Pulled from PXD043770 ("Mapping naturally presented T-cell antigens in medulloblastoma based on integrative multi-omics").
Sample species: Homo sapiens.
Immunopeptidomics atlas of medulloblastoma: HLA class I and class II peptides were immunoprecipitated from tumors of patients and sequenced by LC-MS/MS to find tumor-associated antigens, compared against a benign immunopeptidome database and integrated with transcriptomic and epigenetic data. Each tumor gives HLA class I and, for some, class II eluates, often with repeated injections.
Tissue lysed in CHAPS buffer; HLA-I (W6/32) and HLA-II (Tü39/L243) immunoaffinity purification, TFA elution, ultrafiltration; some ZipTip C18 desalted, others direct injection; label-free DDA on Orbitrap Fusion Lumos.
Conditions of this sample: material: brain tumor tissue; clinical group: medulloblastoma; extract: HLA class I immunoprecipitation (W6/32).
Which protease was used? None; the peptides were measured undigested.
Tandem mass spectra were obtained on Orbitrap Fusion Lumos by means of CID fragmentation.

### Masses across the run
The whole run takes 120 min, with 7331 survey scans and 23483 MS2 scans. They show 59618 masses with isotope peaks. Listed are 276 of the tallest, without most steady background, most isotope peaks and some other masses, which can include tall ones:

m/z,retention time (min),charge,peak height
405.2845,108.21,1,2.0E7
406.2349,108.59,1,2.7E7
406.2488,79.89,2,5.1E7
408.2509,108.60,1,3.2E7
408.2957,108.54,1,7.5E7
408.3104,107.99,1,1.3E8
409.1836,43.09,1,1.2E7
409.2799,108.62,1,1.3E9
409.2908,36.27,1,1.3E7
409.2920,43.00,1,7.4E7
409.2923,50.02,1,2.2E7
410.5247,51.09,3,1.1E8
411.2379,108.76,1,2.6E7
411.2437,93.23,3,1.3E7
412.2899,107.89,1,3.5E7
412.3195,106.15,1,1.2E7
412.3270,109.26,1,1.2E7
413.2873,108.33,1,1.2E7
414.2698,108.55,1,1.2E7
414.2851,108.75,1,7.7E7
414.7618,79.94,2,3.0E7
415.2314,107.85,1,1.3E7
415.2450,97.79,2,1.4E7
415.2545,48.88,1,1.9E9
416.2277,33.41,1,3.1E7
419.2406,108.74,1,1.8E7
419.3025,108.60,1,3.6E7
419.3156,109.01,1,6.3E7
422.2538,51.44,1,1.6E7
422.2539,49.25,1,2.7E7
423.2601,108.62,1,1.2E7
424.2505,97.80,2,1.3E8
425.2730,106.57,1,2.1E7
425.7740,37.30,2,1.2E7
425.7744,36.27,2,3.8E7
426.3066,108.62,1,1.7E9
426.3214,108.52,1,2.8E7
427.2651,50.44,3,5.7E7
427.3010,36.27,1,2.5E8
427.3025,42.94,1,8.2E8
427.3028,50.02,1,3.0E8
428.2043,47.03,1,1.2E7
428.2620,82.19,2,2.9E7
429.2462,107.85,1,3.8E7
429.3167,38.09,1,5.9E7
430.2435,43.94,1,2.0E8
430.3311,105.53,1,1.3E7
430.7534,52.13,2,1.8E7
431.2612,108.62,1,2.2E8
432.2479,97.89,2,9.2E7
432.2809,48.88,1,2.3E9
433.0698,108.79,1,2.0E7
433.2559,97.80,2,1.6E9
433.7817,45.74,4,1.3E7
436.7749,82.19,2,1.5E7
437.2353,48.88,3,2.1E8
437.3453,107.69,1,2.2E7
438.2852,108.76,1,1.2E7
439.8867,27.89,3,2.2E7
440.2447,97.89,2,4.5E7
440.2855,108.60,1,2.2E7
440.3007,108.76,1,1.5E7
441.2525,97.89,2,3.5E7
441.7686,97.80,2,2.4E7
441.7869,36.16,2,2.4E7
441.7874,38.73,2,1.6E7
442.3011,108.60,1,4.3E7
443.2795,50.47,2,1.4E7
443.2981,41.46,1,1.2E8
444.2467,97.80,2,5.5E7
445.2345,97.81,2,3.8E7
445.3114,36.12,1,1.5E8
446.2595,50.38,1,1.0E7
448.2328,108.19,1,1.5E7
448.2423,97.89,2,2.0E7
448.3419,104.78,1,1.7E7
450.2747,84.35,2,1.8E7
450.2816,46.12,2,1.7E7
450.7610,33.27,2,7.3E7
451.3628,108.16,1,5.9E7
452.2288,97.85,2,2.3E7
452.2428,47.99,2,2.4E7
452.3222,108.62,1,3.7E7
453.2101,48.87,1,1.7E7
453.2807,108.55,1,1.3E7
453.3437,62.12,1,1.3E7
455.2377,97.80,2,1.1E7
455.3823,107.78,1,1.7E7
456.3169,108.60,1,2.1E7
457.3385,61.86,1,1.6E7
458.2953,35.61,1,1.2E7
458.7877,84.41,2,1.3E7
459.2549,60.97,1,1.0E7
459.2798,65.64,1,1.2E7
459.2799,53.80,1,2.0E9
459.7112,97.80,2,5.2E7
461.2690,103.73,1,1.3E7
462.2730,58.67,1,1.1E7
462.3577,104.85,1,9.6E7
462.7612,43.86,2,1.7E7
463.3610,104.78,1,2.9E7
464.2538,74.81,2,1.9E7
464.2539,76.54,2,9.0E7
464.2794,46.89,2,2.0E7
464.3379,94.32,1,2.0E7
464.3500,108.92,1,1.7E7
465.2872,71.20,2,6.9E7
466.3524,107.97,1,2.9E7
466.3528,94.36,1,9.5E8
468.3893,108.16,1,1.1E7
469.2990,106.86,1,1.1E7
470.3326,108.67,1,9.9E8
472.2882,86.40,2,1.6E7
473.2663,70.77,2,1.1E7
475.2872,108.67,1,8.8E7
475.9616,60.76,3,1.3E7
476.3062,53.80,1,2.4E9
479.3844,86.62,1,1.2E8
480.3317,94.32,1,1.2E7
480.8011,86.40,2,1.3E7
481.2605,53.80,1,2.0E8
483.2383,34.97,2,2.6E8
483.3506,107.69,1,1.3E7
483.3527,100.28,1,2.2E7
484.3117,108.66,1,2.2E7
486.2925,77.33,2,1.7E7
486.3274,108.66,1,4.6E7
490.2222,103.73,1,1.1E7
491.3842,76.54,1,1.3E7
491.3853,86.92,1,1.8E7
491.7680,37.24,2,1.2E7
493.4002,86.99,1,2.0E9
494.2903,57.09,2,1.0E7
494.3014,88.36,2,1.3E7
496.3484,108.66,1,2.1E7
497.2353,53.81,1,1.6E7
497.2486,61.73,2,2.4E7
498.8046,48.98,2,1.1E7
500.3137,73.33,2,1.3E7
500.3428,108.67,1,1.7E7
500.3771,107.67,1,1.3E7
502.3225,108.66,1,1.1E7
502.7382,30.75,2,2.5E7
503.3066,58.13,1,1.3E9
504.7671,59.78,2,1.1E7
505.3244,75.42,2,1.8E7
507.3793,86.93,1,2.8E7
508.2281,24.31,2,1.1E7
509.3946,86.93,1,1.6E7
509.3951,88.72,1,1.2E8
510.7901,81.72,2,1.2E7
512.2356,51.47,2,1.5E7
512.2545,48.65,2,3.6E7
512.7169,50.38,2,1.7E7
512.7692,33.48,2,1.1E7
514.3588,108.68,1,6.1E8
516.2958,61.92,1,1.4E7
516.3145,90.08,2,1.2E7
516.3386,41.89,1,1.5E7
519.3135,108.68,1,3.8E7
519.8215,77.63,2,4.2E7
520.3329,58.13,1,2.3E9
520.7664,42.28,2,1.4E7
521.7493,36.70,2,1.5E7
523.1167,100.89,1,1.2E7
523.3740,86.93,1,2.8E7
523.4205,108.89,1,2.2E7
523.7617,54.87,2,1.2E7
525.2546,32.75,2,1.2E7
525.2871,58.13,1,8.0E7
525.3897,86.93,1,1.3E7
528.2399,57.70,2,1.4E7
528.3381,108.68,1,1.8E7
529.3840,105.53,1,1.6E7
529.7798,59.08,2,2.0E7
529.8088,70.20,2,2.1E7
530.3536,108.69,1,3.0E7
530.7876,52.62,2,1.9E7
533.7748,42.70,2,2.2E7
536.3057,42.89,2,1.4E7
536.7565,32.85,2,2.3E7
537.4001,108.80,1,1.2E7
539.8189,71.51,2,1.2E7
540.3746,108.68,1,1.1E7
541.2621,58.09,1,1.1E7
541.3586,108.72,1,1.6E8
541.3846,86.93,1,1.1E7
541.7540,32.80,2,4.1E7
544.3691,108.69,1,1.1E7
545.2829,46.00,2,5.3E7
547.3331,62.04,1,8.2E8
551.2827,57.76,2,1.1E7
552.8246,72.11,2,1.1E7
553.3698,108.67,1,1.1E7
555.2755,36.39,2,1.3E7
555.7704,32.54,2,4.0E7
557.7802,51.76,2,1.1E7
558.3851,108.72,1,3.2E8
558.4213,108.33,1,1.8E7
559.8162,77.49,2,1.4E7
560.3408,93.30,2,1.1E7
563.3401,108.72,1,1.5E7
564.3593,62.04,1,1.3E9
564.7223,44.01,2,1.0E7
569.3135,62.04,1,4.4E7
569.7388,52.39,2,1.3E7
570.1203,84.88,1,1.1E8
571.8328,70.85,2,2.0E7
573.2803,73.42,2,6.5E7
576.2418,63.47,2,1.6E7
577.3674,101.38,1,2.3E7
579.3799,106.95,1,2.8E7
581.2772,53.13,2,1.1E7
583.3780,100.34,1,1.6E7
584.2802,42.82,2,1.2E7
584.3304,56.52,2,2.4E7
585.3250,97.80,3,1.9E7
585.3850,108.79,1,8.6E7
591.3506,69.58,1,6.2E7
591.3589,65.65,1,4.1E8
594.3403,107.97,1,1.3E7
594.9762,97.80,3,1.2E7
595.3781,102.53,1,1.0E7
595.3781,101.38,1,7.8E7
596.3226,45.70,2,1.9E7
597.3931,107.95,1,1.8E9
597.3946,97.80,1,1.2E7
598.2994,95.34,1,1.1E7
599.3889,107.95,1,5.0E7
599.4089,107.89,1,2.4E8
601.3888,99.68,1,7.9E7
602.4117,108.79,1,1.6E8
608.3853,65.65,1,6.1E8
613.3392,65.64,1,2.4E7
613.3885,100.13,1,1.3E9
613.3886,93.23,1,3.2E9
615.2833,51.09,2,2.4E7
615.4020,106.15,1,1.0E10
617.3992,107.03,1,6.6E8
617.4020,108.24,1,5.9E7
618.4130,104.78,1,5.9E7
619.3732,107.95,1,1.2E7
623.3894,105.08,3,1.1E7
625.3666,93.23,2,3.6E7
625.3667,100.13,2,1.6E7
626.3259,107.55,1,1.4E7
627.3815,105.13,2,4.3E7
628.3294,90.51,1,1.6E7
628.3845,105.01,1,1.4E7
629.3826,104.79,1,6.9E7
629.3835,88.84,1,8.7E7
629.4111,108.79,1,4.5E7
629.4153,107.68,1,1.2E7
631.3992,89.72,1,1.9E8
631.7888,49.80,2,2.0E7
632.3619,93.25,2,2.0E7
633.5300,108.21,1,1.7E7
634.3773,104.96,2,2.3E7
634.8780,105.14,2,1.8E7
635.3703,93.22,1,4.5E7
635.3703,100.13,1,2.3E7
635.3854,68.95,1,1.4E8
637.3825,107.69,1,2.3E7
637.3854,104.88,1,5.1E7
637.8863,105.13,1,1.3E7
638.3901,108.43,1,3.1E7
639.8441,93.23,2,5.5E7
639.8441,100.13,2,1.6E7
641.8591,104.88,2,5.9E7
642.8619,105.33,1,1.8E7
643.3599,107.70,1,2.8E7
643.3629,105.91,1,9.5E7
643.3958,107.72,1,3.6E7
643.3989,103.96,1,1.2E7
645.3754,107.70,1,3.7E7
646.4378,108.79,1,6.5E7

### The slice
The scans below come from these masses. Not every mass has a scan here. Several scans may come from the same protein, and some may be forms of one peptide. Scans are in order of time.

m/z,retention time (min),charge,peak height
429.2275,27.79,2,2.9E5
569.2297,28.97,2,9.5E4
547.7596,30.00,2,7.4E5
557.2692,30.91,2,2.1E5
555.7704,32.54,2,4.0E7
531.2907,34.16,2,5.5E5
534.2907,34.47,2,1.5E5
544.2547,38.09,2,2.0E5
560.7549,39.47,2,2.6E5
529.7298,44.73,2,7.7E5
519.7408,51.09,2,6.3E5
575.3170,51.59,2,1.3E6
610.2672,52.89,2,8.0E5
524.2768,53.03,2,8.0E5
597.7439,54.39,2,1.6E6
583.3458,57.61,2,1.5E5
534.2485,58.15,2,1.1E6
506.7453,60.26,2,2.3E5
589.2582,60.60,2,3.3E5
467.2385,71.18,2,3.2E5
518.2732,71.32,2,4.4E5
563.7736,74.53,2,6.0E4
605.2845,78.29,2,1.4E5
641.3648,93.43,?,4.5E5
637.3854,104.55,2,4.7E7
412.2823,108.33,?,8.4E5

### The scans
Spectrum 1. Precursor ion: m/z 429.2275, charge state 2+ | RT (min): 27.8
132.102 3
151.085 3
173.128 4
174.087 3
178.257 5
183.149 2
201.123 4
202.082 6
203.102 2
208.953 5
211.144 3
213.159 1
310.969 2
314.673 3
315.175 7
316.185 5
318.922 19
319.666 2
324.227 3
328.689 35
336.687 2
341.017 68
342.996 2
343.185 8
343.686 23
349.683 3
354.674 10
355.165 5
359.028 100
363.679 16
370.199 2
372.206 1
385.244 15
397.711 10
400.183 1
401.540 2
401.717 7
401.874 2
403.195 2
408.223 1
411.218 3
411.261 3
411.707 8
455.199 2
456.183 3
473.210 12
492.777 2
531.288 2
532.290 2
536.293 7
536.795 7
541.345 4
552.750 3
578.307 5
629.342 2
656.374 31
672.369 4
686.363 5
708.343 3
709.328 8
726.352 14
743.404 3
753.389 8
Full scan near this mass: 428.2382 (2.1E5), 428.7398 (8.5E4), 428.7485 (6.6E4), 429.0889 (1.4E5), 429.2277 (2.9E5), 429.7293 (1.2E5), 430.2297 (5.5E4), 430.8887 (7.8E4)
Assigned peaks: y1 at 132.102 | y4 at 385.244 | y5 at 541.345 | y6 at 656.374 | y6^2+ at 328.689 | y7 at 743.404 | y7^2+ at 372.206 | b2 at 202.082 | b4 at 473.210 | b7 at 726.352 | b7^2+ at 363.679 | y2-H2O at 213.159 | b4-H2O at 455.199 | b4-NH3 at 456.183 | b7-H2O at 708.343 | b7-NH3 at 709.328 | b7-H2O^2+ at 354.674 | b7-NH3^2+ at 355.165 | a2 at 174.087
Top candidate: NSDRPGVL
Match confidence: near certain
Protein: Coronin-7 (CORO7, P57737)

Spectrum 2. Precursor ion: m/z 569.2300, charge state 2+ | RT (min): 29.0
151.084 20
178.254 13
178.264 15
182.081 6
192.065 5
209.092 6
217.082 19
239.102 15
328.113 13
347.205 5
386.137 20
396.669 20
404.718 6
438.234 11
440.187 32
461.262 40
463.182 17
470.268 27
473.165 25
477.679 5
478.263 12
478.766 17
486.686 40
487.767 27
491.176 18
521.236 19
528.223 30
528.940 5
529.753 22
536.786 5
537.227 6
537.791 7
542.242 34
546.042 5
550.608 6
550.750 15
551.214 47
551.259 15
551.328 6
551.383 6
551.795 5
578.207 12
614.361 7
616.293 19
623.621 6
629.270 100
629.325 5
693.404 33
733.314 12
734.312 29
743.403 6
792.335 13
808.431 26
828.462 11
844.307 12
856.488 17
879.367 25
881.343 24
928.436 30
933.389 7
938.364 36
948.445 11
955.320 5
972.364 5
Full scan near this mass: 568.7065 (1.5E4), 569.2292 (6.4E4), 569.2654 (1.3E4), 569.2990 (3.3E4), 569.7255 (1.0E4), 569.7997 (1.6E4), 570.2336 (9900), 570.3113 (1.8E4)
Assigned peaks: y1 at 182.081 | y2 at 239.102 | y3 at 386.137 | y4 at 542.242 | y5 at 629.270 | y6 at 792.335 | y6^2+ at 396.669 | y7 at 879.367 | y7^2+ at 440.187 | b3-H2O at 328.113 | b4-H2O at 491.176 | b5-H2O at 578.207 | b6-H2O at 734.312 | b7-H2O at 881.343 | b8-H2O at 938.364 | prec-CH4SO^2+ at 537.227
Top candidate: EESYSRM[+15.9949]GY
Match confidence: near certain
Protein: Splicing factor, proline- and glutamine-rich (SFPQ, P23246)

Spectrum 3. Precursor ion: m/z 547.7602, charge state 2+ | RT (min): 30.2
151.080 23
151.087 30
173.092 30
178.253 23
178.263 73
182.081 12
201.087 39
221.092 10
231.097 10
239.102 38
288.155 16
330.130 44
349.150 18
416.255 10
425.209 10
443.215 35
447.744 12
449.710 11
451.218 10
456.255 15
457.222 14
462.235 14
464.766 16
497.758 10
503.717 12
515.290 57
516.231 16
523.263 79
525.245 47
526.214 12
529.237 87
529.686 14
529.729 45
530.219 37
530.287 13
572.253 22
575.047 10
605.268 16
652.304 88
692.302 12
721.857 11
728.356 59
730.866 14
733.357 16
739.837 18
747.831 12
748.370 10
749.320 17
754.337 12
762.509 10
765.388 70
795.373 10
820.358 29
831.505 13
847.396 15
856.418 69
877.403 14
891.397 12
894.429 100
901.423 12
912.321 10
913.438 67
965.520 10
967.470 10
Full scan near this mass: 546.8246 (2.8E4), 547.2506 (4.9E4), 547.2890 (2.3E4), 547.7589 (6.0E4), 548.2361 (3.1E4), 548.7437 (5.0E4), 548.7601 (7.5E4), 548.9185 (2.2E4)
Assigned peaks: y1 at 182.081 | y2 at 239.102 | y4 at 523.263 | y5 at 652.304 | y6 at 765.388 | y7 at 894.429 | b2 at 201.087 | b3 at 330.130 | b4 at 443.215 | b5 at 572.253 | b6 at 728.356 | b7 at 856.418 | b8 at 913.438 | b8^2+ at 457.222 | y2-H2O at 221.092 | y3-H2O at 349.150 | y7-NH3 at 877.403 | a2 at 173.092
Top candidate: AEELERQGY
Match confidence: near certain
Protein: Transcription elongation factor SPT6 (SUPT6H, Q7KZ85)

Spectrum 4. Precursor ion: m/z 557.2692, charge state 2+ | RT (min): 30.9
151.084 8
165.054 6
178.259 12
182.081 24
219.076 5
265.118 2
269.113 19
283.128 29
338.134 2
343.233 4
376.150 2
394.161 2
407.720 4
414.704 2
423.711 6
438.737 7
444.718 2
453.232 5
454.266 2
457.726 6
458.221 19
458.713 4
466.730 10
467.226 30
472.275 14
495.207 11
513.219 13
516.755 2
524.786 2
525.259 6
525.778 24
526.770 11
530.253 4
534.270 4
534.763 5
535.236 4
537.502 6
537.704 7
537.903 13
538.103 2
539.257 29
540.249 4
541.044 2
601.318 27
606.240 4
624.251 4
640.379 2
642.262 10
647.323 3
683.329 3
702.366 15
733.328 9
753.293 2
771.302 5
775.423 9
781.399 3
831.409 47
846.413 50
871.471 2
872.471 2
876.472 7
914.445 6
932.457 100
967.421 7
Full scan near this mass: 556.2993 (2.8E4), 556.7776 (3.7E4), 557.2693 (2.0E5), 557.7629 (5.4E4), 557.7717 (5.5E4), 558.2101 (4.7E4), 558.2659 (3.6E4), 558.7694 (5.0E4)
Assigned peaks: y1 at 182.081 | y2 at 283.128 | y4 at 513.219 | y5 at 642.262 | y6 at 771.302 | b3 at 343.233 | b4 at 472.275 | b5 at 601.318 | b6 at 702.366 | b7 at 831.409 | b8 at 932.457 | b8^2+ at 466.730 | y2-H2O at 265.118 | y3-H2O at 394.161 | y4-H2O at 495.207 | y5-H2O at 624.251 | y6-H2O at 753.293 | y8-H2O at 967.421 | b4-H2O at 454.266 | b8-H2O at 914.445 | b8-H2O^2+ at 457.726 | b8-NH3^2+ at 458.221
Top candidate: KTLEETETY
Match confidence: near certain
Protein: Myomesin-1 (MYOM1, P52179)

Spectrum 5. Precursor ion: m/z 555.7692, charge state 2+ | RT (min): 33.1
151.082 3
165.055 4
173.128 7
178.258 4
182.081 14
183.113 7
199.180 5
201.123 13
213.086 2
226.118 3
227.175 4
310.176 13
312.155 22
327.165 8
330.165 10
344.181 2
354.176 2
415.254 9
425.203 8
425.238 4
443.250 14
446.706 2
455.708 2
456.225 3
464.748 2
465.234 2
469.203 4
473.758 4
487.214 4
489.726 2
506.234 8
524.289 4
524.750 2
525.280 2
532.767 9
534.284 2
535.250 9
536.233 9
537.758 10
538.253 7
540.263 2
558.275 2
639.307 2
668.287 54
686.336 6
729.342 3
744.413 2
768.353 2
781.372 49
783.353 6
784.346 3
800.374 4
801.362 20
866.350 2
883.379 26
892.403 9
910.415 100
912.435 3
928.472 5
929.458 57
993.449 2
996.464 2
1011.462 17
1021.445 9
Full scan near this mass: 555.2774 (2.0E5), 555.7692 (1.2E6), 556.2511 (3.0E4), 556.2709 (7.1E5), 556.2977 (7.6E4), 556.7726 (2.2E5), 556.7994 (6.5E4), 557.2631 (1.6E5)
Assigned peaks: y1 at 182.081 | y2 at 310.176 | y3 at 425.203 | y5 at 668.287 | y6 at 781.372 | y7 at 910.415 | y7^2+ at 455.708 | y8 at 1011.462 | y8^2+ at 506.234 | b2 at 201.123 | b3 at 330.165 | b4 at 443.250 | b5 at 558.275 | b6 at 686.336 | b7 at 801.362 | b8 at 929.458 | b8^2+ at 465.234 | y4-H2O at 535.250 | y4-NH3 at 536.233 | y7-H2O at 892.403 | y7-H2O^2+ at 446.706 | y8-H2O at 993.449 | b2-H2O at 183.113 | b3-H2O at 312.155 | b4-H2O at 425.238 | b5-H2O at 540.263 | b7-H2O at 783.353 | b8-NH3 at 912.435 | b8-H2O^2+ at 456.225 | a2 at 173.128 | a4 at 415.254 | int(TEI) at 344.181 | int(DQDK) at 487.214
Top candidate: VTEIDQDKY
Match confidence: near certain
Protein: Filamin-A (FLNA, P21333)

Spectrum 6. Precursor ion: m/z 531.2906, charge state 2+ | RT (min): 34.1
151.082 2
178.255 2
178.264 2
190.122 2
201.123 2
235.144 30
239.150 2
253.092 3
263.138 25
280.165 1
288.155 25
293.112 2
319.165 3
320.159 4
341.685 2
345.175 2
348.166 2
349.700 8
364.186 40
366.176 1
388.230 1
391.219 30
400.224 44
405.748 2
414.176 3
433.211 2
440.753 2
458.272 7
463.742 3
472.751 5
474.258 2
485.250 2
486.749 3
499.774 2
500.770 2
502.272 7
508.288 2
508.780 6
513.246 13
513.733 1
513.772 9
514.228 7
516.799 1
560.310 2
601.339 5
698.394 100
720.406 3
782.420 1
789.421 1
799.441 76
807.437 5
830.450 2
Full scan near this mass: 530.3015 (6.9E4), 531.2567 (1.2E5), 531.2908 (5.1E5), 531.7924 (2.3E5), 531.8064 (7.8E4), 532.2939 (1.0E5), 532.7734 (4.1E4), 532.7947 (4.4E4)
Assigned peaks: y3 at 388.230 | y4 at 502.272 | y5 at 601.339 | y6 at 698.394 | y6^2+ at 349.700 | y7 at 799.441 | y7^2+ at 400.224 | b2 at 263.138 | b3 at 364.186 | b5 at 560.310 | b7 at 830.450 | b8^2+ at 472.751 | y4-NH3 at 485.250 | y7-NH3 at 782.420 | y7-H2O^2+ at 391.219 | y8-H2O^2+ at 440.753 | b8-H2O^2+ at 463.742 | a2 at 235.144 | int(VT) at 201.123
Top candidate: YVTPVNRNV
Match confidence: near certain
Protein: Growth factor receptor-bound protein 2 (GRB2, P62993)

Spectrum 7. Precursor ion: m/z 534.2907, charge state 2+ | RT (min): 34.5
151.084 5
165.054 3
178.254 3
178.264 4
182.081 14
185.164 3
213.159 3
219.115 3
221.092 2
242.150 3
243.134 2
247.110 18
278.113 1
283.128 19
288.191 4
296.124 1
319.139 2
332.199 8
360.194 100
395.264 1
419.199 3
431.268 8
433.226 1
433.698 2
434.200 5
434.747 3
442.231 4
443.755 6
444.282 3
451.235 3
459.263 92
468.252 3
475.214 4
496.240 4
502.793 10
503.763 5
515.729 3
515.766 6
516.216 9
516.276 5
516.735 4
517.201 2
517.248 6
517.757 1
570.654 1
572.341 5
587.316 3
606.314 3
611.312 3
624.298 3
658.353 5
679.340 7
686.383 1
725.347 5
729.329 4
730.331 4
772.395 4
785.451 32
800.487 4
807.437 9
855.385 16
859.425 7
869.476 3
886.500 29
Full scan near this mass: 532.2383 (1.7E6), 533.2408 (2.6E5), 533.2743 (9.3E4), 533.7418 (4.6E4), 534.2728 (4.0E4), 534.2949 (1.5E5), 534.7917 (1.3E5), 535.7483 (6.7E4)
Assigned peaks: y1 at 182.081 | y2 at 283.128 | y5 at 496.240 | y6 at 624.298 | y7 at 725.347 | b4 at 444.282 | b5 at 572.341 | b7 at 686.383 | b8 at 785.451 | b9 at 886.500 | b9^2+ at 443.755 | b9-NH3 at 869.476 | b9-H2O^2+ at 434.747
Top candidate: KTLTQGGVTY
Match confidence: near certain
Protein: Four and a half LIM domains protein 3 (FHL3, Q13643)

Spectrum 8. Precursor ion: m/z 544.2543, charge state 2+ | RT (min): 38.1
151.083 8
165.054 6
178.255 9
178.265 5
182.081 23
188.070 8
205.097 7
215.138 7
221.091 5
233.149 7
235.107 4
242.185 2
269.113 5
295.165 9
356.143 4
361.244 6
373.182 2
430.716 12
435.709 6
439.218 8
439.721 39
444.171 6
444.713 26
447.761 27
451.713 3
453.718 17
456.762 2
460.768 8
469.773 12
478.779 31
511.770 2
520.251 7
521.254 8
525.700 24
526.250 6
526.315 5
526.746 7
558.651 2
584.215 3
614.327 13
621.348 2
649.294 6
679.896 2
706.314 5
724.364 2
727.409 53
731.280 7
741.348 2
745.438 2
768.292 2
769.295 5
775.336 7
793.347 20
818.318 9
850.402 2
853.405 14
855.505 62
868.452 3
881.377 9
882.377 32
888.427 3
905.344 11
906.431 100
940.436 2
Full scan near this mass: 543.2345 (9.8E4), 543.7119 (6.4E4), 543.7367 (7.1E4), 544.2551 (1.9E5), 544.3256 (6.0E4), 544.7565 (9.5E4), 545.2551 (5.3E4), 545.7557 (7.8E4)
Assigned peaks: y1 at 182.081 | y2 at 295.165 | y4 at 439.218 | y6 at 724.364 | y7 at 853.405 | y8 at 940.436 | b2 at 235.107 | b4 at 520.251 | b5 at 649.294 | b6 at 706.314 | b7 at 793.347 | b8 at 906.431 | b8^2+ at 453.718 | b7-H2O at 775.336 | b8-H2O at 888.427 | b8-H2O^2+ at 444.713 | int(SER) at 373.182
Top candidate: FSEREGSIY
Match confidence: near certain
Protein: Stabilin-1 (STAB1, Q9NY15)

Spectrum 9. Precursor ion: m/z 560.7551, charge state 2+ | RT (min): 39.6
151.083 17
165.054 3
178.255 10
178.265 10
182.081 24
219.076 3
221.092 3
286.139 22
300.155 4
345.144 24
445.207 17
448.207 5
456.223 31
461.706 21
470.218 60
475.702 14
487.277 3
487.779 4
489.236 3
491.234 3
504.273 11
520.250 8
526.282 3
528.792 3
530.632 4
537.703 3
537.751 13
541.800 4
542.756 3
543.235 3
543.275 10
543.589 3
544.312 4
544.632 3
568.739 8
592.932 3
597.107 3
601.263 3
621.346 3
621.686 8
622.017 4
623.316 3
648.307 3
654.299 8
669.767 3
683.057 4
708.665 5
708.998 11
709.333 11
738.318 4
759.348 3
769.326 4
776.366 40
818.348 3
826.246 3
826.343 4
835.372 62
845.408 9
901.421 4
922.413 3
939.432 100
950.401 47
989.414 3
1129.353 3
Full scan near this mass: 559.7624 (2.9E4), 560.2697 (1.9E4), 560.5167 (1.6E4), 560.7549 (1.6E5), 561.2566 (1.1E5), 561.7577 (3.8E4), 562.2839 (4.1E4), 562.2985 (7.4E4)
Assigned peaks: y1 at 182.081 | y2 at 345.144 | y4 at 601.263 | y5 at 738.318 | y6 at 835.372 | y7 at 950.401 | y7^2+ at 475.702 | b3 at 286.139 | b5 at 520.250 | b6 at 648.307 | b7 at 776.366 | b8 at 939.432 | b8^2+ at 470.218 | y6-NH3 at 818.348 | b7-NH3 at 759.348 | b8-NH3 at 922.413 | b8-NH3^2+ at 461.706 | int(PHQQ) at 491.234 | int(PHQQY) at 654.299
Top candidate: GLDPHQQYY
Match confidence: near certain
Protein: T-box transcription factor TBX15 (TBX15, Q96SF7) (or a close relative)

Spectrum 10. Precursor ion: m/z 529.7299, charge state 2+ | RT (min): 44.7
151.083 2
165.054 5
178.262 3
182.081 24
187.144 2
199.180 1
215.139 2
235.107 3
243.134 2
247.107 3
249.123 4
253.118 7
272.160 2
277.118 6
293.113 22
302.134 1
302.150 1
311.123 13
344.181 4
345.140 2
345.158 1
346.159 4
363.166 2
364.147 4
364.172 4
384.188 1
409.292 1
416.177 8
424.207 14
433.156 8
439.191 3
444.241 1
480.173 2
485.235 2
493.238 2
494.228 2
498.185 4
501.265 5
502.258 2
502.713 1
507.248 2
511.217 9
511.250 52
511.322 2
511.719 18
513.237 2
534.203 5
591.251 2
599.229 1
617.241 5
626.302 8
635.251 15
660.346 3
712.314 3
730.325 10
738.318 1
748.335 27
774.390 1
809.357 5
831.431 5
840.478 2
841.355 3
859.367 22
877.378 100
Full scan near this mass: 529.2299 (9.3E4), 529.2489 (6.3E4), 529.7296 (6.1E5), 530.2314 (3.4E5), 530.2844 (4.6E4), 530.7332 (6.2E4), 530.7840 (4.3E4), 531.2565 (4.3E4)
Assigned peaks: y1 at 182.081 | y2 at 311.123 | y3 at 424.207 | y5 at 626.302 | b4 at 433.156 | b5 at 534.203 | b6 at 635.251 | b7 at 748.335 | b8 at 877.378 | y2-H2O at 293.113 | y4-H2O at 507.248 | b6-H2O at 617.241 | b7-H2O at 730.325 | b8-H2O at 859.367 | int(TL-CO) at 187.144 | int(TL) at 215.139 | int(LE) at 243.134 | int(TLE) at 344.181
Top candidate: TSDETTLEY
Match confidence: near certain
Protein: Protein ELYS (AHCTF1, Q8WYP5)

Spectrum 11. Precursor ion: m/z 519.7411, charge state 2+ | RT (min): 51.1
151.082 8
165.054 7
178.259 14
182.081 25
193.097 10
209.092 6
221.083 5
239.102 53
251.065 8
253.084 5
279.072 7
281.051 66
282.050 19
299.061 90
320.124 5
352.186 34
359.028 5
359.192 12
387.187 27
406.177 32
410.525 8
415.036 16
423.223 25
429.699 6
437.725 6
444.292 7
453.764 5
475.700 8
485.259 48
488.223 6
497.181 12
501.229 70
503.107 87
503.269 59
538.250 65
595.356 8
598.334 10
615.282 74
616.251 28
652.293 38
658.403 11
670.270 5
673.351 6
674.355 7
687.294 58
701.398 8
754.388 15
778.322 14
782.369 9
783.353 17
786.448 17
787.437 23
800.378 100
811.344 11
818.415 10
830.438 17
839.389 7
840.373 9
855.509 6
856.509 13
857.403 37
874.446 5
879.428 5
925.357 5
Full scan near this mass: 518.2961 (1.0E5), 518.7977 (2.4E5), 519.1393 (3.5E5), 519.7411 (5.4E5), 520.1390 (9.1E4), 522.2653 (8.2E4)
Assigned peaks: y1 at 182.081 | y2 at 239.102 | y3 at 352.186 | y4 at 423.223 | y5 at 538.250 | y6 at 652.293 | b4 at 387.187 | b5 at 501.229 | b6 at 616.251 | b7 at 687.294 | b8 at 800.378 | b9 at 857.403 | b7-NH3 at 670.270 | b8-H2O at 782.369 | b8-NH3 at 783.353 | b9-H2O at 839.389 | b9-NH3 at 840.373 | a4 at 359.192
Top candidate: ATDVNDALGY
Match confidence: near certain
Protein: Collagen alpha-1(VI) chain (COL6A1, P12109)

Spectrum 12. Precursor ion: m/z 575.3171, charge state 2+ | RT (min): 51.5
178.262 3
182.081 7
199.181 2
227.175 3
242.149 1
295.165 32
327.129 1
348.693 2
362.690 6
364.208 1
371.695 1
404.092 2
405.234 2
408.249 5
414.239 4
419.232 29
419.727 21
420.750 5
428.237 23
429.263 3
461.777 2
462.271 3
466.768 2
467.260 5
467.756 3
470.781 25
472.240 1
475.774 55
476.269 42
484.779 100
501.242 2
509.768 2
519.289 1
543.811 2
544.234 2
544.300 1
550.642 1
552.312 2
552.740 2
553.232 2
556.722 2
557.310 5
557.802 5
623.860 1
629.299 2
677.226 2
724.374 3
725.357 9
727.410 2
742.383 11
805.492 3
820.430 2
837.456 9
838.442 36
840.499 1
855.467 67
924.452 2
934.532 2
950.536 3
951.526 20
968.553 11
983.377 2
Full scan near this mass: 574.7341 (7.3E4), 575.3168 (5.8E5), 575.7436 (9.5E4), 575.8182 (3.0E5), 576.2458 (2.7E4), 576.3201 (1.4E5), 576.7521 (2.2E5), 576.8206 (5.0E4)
Assigned peaks: y1 at 182.081 | y2 at 295.165 | y3 at 408.249 | y6 at 805.492 | y7 at 934.532 | b4 at 501.242 | b5 at 629.299 | b6 at 742.383 | b6^2+ at 371.695 | b7 at 855.467 | b7^2+ at 428.237 | b8 at 968.553 | b8^2+ at 484.779 | b3-H2O at 327.129 | b6-H2O at 724.374 | b6-NH3 at 725.357 | b6-H2O^2+ at 362.690 | b7-H2O at 837.456 | b7-NH3 at 838.442 | b7-H2O^2+ at 419.232 | b7-NH3^2+ at 419.727 | b8-H2O at 950.536 | b8-NH3 at 951.526 | b8-H2O^2+ at 475.774 | b8-NH3^2+ at 476.269 | int(LL-CO) at 199.181 | int(LL) at 227.175 | int(QL) at 242.149
Top candidate: QSERQLLLY
Match confidence: near certain
Protein: Coronin-7 (CORO7, P57737)

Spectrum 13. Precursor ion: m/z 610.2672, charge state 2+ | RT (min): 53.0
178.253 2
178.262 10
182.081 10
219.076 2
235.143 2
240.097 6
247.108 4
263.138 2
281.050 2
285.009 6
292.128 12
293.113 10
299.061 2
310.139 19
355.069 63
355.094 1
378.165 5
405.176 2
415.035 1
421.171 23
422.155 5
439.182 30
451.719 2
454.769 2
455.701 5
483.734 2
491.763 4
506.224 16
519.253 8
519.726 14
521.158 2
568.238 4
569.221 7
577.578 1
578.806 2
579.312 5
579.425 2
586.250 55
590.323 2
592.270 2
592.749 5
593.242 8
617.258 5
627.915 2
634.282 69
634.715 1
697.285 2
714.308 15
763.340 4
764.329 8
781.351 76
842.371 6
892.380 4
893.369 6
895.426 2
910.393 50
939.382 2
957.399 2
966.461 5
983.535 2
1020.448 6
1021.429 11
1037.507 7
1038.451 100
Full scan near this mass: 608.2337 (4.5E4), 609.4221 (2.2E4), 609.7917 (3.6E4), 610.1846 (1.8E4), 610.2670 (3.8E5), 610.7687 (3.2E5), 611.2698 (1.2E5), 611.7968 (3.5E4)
Assigned peaks: y1 at 182.081 | y2 at 310.139 | y3 at 439.182 | y4 at 586.250 | y5 at 714.308 | y6 at 842.371 | y7 at 957.399 | b2 at 263.138 | b3 at 378.165 | b4 at 506.224 | b5 at 634.282 | b6 at 781.351 | b7 at 910.393 | b8 at 1038.451 | y2-H2O at 292.128 | y2-NH3 at 293.113 | y3-H2O at 421.171 | y3-NH3 at 422.155 | y4-H2O at 568.238 | y4-NH3 at 569.221 | y5-NH3 at 697.285 | y7-H2O at 939.382 | b5-NH3 at 617.258 | b6-H2O at 763.340 | b6-NH3 at 764.329 | b7-H2O at 892.380 | b7-NH3 at 893.369 | b8-H2O at 1020.448 | b8-NH3 at 1021.429 | a2 at 235.143 | int(QFE) at 405.176
Top candidate: YVDQQFEQY
Match confidence: near certain
Protein: Septin-5 (SEPTIN5, Q99719)

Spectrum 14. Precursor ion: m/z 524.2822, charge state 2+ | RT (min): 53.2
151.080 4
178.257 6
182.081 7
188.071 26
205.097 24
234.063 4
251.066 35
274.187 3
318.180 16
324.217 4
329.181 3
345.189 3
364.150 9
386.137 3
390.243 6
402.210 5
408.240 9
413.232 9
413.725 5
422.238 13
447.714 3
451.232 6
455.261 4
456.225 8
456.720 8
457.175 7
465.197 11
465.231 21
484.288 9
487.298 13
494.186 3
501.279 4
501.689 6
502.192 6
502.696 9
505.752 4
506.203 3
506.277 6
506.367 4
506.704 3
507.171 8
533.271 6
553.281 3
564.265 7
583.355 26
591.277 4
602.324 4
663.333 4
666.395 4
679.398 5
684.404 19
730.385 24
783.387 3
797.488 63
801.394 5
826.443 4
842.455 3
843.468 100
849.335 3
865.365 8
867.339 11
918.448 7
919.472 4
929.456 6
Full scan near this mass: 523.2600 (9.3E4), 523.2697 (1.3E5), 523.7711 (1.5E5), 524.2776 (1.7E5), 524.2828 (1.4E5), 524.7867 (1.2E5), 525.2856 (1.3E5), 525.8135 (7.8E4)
Assigned peaks: y1 at 205.097 | y2 at 318.180 | y4 at 533.271 | b3 at 345.189 | b4 at 402.210 | b6 at 602.324 | b7 at 730.385 | b8 at 843.468 | b8^2+ at 422.238 | y7-NH3 at 842.455 | b8-NH3 at 826.443 | b8-H2O^2+ at 413.232 | b8-NH3^2+ at 413.725 | int(ISQ) at 329.181
Top candidate: STRGISQLW
Match confidence: near certain
Protein: Nuclear envelope pore membrane protein POM 121 (POM121, Q96HA1) (or a close relative)

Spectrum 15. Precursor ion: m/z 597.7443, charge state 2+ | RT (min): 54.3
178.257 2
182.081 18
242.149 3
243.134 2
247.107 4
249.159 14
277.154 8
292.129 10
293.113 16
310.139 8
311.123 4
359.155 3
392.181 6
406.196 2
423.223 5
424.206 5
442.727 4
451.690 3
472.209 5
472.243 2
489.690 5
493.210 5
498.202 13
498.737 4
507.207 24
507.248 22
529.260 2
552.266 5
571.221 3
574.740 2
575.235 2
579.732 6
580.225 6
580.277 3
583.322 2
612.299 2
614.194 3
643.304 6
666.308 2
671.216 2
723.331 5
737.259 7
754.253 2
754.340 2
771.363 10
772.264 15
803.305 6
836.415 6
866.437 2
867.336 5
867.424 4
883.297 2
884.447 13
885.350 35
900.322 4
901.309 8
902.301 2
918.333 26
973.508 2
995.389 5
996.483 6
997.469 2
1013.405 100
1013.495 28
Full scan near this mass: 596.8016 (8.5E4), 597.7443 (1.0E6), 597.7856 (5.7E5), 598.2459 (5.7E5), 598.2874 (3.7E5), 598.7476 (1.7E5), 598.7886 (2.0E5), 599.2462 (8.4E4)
Assigned peaks: none made
Top candidate: no peptide assigned
A peptide near this m/z would explain some peaks: QTELGNQLEY [z=2] - y1 at 182.081 | y2 at 311.123 | b3 at 359.155 | y3 at 424.206 | b4 at 472.243 | b5 at 529.260 | y4 at 552.266 | b6 at 643.304 | y5 at 666.308 | y6 at 723.331 | b7 at 771.363 | y7 at 836.415 | b8 at 884.447 | b9 at 1013.495

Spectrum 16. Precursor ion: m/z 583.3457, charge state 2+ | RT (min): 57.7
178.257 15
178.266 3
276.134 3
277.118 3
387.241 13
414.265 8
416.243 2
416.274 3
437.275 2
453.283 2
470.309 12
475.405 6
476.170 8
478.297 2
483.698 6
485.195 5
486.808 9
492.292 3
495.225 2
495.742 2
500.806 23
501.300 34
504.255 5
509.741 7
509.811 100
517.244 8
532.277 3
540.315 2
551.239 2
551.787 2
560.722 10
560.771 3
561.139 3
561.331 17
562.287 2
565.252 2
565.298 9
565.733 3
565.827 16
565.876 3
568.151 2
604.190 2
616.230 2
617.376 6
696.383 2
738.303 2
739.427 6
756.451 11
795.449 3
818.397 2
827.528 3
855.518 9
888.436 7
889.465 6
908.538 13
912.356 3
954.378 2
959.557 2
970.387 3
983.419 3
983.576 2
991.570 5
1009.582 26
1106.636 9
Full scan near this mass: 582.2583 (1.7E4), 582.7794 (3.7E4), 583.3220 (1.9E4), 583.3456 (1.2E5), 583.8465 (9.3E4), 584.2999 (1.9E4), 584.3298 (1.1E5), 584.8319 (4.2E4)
Assigned peaks: y5 at 696.383 | y6 at 795.449 | y7 at 908.538 | y8 at 1009.582 | b4 at 470.309 | b5 at 617.376 | b6^2+ at 387.241 | b8^2+ at 500.806 | y2-H2O at 276.134 | y2-NH3 at 277.118 | y8-H2O at 991.570 | b4-NH3 at 453.283 | b6-NH3 at 756.451 | b7-NH3 at 855.518 | b8-NH3 at 983.576 | b8-NH3^2+ at 492.292
Top candidate: RTLVFRVQF
Match confidence: near certain
Protein: Tensin-2 (TNS2, Q63HR2)

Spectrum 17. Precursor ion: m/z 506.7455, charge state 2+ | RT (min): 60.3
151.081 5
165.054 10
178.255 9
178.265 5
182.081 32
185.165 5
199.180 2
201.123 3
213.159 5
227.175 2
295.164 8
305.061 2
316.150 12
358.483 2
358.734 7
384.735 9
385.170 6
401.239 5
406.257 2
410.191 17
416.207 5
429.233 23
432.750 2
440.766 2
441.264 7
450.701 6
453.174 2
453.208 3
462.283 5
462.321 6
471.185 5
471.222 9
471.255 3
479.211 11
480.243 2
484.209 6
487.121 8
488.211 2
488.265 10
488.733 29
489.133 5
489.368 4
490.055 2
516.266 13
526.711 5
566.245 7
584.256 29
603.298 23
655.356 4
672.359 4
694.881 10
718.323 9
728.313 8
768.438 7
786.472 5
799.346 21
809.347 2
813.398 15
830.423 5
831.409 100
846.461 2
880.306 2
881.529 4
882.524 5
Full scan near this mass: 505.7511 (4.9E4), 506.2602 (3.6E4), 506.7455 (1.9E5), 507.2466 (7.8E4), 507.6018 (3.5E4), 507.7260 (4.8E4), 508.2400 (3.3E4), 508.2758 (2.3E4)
Assigned peaks: y1 at 182.081 | y2 at 295.164 | y3 at 410.191 | y5 at 584.256 | b2 at 201.123 | b3 at 316.150 | b4 at 429.233 | b5 at 516.266 | b6 at 603.298 | b7 at 718.323 | b8 at 831.409 | y4-H2O at 479.211 | y5-H2O at 566.245 | b8-H2O at 813.398 | a4 at 401.239
Top candidate: ISDLSSDLY
Match confidence: near certain
Protein: Granule associated Rac and RHOG effector protein 1 (GARRE1, O15063)

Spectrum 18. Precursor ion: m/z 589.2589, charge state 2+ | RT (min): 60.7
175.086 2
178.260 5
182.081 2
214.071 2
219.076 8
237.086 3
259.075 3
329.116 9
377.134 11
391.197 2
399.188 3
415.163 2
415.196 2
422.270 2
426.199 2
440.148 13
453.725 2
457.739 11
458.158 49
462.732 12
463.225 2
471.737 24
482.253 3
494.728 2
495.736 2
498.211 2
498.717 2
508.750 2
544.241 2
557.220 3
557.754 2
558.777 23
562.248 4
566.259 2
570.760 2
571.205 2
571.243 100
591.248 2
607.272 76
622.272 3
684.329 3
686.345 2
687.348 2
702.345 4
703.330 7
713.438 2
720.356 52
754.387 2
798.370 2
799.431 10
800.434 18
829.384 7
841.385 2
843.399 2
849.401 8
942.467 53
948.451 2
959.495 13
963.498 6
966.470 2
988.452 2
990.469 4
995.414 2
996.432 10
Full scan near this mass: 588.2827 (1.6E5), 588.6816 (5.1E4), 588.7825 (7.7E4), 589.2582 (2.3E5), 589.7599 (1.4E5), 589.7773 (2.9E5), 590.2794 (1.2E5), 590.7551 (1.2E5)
Assigned peaks: y1 at 182.081 | y2 at 329.116 | y3 at 458.158 | y4 at 571.243 | y5 at 684.329 | y6 at 798.370 | b5 at 607.272 | b6 at 720.356 | b7 at 849.401 | b8 at 996.432 | y3-H2O at 440.148 | b6-H2O at 702.345 | b6-NH3 at 703.330
Top candidate: YSENIIEM[+15.9949]Y
Match confidence: near certain
Protein: Myosin-10 (MYH10, P35580)

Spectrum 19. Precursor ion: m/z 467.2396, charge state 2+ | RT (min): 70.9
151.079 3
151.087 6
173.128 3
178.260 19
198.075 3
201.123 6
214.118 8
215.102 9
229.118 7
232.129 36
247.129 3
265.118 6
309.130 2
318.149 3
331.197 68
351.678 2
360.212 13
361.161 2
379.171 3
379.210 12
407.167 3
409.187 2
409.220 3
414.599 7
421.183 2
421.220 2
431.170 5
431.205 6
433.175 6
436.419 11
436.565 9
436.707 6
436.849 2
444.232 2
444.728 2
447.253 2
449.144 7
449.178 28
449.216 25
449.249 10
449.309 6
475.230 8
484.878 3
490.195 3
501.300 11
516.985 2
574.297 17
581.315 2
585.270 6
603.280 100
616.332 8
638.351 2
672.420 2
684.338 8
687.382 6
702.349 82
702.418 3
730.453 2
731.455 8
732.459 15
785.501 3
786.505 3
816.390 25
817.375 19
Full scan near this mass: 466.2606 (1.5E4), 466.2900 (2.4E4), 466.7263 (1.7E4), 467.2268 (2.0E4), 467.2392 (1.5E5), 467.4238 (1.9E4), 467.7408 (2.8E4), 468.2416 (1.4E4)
Assigned peaks: y2 at 232.129 | y3 at 331.197 | y5 at 501.300 | y6 at 616.332 | b3 at 318.149 | b4 at 433.175 | b5 at 490.195 | b6 at 603.280 | b7 at 702.349 | b8 at 816.390 | y2-H2O at 214.118 | y2-NH3 at 215.102 | b6-H2O at 585.270 | b7-CH4SO at 638.351 | b7-H2O at 684.338 | int(LD-CO) at 201.123 | int(LD) at 229.118
Top candidate: GM[+15.9949]LDGLVNV
Match confidence: near certain
Protein: DnaJ homolog subfamily C member 10 (DNAJC10, Q8IXB1)

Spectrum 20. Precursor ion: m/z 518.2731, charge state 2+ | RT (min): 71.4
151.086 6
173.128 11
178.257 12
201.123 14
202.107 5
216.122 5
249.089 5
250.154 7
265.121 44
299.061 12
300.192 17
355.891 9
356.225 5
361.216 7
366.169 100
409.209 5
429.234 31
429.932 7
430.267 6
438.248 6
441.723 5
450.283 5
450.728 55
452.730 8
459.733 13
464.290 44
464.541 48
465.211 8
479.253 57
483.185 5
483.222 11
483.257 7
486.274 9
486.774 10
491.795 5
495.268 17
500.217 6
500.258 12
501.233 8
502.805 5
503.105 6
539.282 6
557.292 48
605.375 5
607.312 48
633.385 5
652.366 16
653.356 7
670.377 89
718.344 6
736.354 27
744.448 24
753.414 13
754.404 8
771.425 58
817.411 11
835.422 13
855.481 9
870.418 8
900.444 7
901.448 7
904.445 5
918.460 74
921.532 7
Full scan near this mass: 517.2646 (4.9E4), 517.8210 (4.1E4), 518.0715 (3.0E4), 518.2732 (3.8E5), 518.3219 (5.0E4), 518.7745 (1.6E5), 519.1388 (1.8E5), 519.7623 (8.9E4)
Assigned peaks: y2 at 265.121 | y3 at 366.169 | y4 at 479.253 | y5 at 607.312 | y6 at 736.354 | y7 at 835.422 | b2 at 201.123 | b3 at 300.192 | b4 at 429.234 | b5 at 557.292 | b6 at 670.377 | b7 at 771.425 | b8 at 918.460 | y6-H2O at 718.344 | y7-H2O at 817.411 | b5-H2O at 539.282 | b6-H2O at 652.366 | b6-NH3 at 653.356 | b7-H2O at 753.414 | b7-NH3 at 754.404 | b8-H2O at 900.444 | a2 at 173.128 | prec-CH4SO^2+ at 486.274 | int(TM[+15.9949]) at 249.089 | prec-CH4SO^2+ M+1 at 486.774 | b8-H2O M+1 at 901.448
Top candidate: SLVEQLTM[+15.9949]V
Match confidence: near certain
Protein: Mediator of RNA polymerase II transcription subunit 24 (MED24, O75448)

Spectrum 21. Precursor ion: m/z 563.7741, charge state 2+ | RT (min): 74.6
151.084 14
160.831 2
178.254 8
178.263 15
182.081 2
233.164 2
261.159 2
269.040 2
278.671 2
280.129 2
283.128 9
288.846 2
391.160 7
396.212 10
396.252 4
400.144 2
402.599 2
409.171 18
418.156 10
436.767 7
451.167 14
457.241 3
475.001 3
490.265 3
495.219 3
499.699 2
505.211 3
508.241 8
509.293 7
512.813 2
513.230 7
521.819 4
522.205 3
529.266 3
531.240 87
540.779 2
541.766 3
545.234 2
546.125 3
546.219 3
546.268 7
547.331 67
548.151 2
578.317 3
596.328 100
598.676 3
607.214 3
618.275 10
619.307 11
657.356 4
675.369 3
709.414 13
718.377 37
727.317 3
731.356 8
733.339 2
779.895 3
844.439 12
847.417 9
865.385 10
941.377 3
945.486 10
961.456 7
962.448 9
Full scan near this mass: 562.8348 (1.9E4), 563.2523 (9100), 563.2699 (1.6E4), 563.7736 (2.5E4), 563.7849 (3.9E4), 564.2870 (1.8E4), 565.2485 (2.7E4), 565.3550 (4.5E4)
Assigned peaks: y2 at 280.129 | y3 at 409.171 | y4 at 508.241 | b4 at 490.265 | b5 at 619.307 | b6 at 718.377 | b7 at 847.417 | b8 at 961.456 | y3-H2O at 391.160
Top candidate: LTFQEVENF
Match confidence: near certain
Protein: Calcium uptake protein 1, mitochondrial (MICU1, Q9BPX6)
Likely also present: SSDGAISLLTY [z=2] - y1 at 182.081 | y2 at 283.128 | y3 at 396.212 | b5 at 418.156 | y4 at 509.293 | b6 at 531.240 | y5 at 596.328 | b7 at 618.275 | y6 at 709.414 | b8 at 731.356 | b9 at 844.439 | b10 at 945.486

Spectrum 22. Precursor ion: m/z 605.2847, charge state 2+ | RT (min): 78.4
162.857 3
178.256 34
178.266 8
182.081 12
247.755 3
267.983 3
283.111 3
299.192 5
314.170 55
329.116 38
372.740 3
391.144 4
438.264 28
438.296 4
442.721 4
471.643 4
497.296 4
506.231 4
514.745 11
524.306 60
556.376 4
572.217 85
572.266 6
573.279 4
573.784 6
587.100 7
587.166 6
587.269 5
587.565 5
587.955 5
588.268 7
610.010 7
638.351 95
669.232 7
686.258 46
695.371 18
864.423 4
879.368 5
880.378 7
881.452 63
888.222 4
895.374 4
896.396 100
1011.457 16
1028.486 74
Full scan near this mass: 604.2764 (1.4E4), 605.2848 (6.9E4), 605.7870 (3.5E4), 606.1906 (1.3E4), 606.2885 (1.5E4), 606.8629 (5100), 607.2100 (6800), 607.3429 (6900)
Assigned peaks: y1 at 182.081 | y2 at 329.116 | y4 at 572.217 | y5 at 686.258 | y7 at 896.396 | b3 at 314.170 | b5 at 524.306 | b6 at 638.351 | b7 at 695.371 | b8 at 881.452 | b9 at 1028.486 | y5-NH3 at 669.232 | y7-NH3 at 879.368 | b8-NH3 at 864.423 | b9-NH3 at 1011.457 | int(GWM[+15.9949]) at 391.144
Top candidate: VVDPLNGWM[+15.9949]Y
Match confidence: near certain
Protein: Prolow-density lipoprotein receptor-related protein 1 (LRP1, Q07954)

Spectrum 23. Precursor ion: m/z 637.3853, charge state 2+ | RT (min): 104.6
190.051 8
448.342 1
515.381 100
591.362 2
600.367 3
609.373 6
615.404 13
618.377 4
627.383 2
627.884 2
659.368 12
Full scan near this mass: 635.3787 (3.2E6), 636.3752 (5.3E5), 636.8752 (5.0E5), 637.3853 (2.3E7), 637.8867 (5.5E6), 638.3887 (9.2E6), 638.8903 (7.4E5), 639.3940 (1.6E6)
Assigned peaks: none made
Top candidate: not identified

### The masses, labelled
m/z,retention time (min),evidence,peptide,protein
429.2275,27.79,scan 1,NSDRPGVL,CORO7
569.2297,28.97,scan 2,EESYSRM[+15.9949]GY,SFPQ
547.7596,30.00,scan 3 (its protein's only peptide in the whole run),AEELERQGY,SUPT6H (rests on one peptide)
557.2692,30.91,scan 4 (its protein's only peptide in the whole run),KTLEETETY,MYOM1 (rests on one peptide)
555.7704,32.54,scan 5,VTEIDQDKY,FLNA
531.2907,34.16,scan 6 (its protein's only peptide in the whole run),YVTPVNRNV,GRB2 (rests on one peptide)
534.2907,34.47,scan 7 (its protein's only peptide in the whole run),KTLTQGGVTY,FHL3 (rests on one peptide)
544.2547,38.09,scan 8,FSEREGSIY,STAB1
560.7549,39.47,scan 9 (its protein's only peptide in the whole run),GLDPHQQYY,TBX15 (or a close relative) (rests on one peptide)
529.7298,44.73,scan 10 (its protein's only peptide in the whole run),TSDETTLEY,AHCTF1 (rests on one peptide)
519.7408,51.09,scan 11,ATDVNDALGY,COL6A1
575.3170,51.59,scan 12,QSERQLLLY,CORO7
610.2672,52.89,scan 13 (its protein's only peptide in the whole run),YVDQQFEQY,SEPTIN5 (rests on one peptide)
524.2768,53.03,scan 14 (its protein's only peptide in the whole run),STRGISQLW,POM121 (or a close relative) (rests on one peptide)
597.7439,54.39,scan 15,no label,-
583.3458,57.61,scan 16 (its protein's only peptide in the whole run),RTLVFRVQF,TNS2 (rests on one peptide)
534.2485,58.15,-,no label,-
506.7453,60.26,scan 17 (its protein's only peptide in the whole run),ISDLSSDLY,GARRE1 (rests on one peptide)
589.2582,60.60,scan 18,YSENIIEM[+15.9949]Y,MYH10
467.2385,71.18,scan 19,GM[+15.9949]LDGLVNV,DNAJC10
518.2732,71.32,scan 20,SLVEQLTM[+15.9949]V,MED24
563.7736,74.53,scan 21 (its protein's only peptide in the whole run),LTFQEVENF,MICU1 (rests on one peptide)
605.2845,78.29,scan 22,VVDPLNGWM[+15.9949]Y,LRP1
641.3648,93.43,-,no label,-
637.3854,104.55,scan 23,no label,-
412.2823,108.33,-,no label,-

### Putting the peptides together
- Scans 1 and 12: 2 peptides of Coronin-7 (CORO7, P57737). These scans cover residues 48-55 and 704-712 of its 925 residues.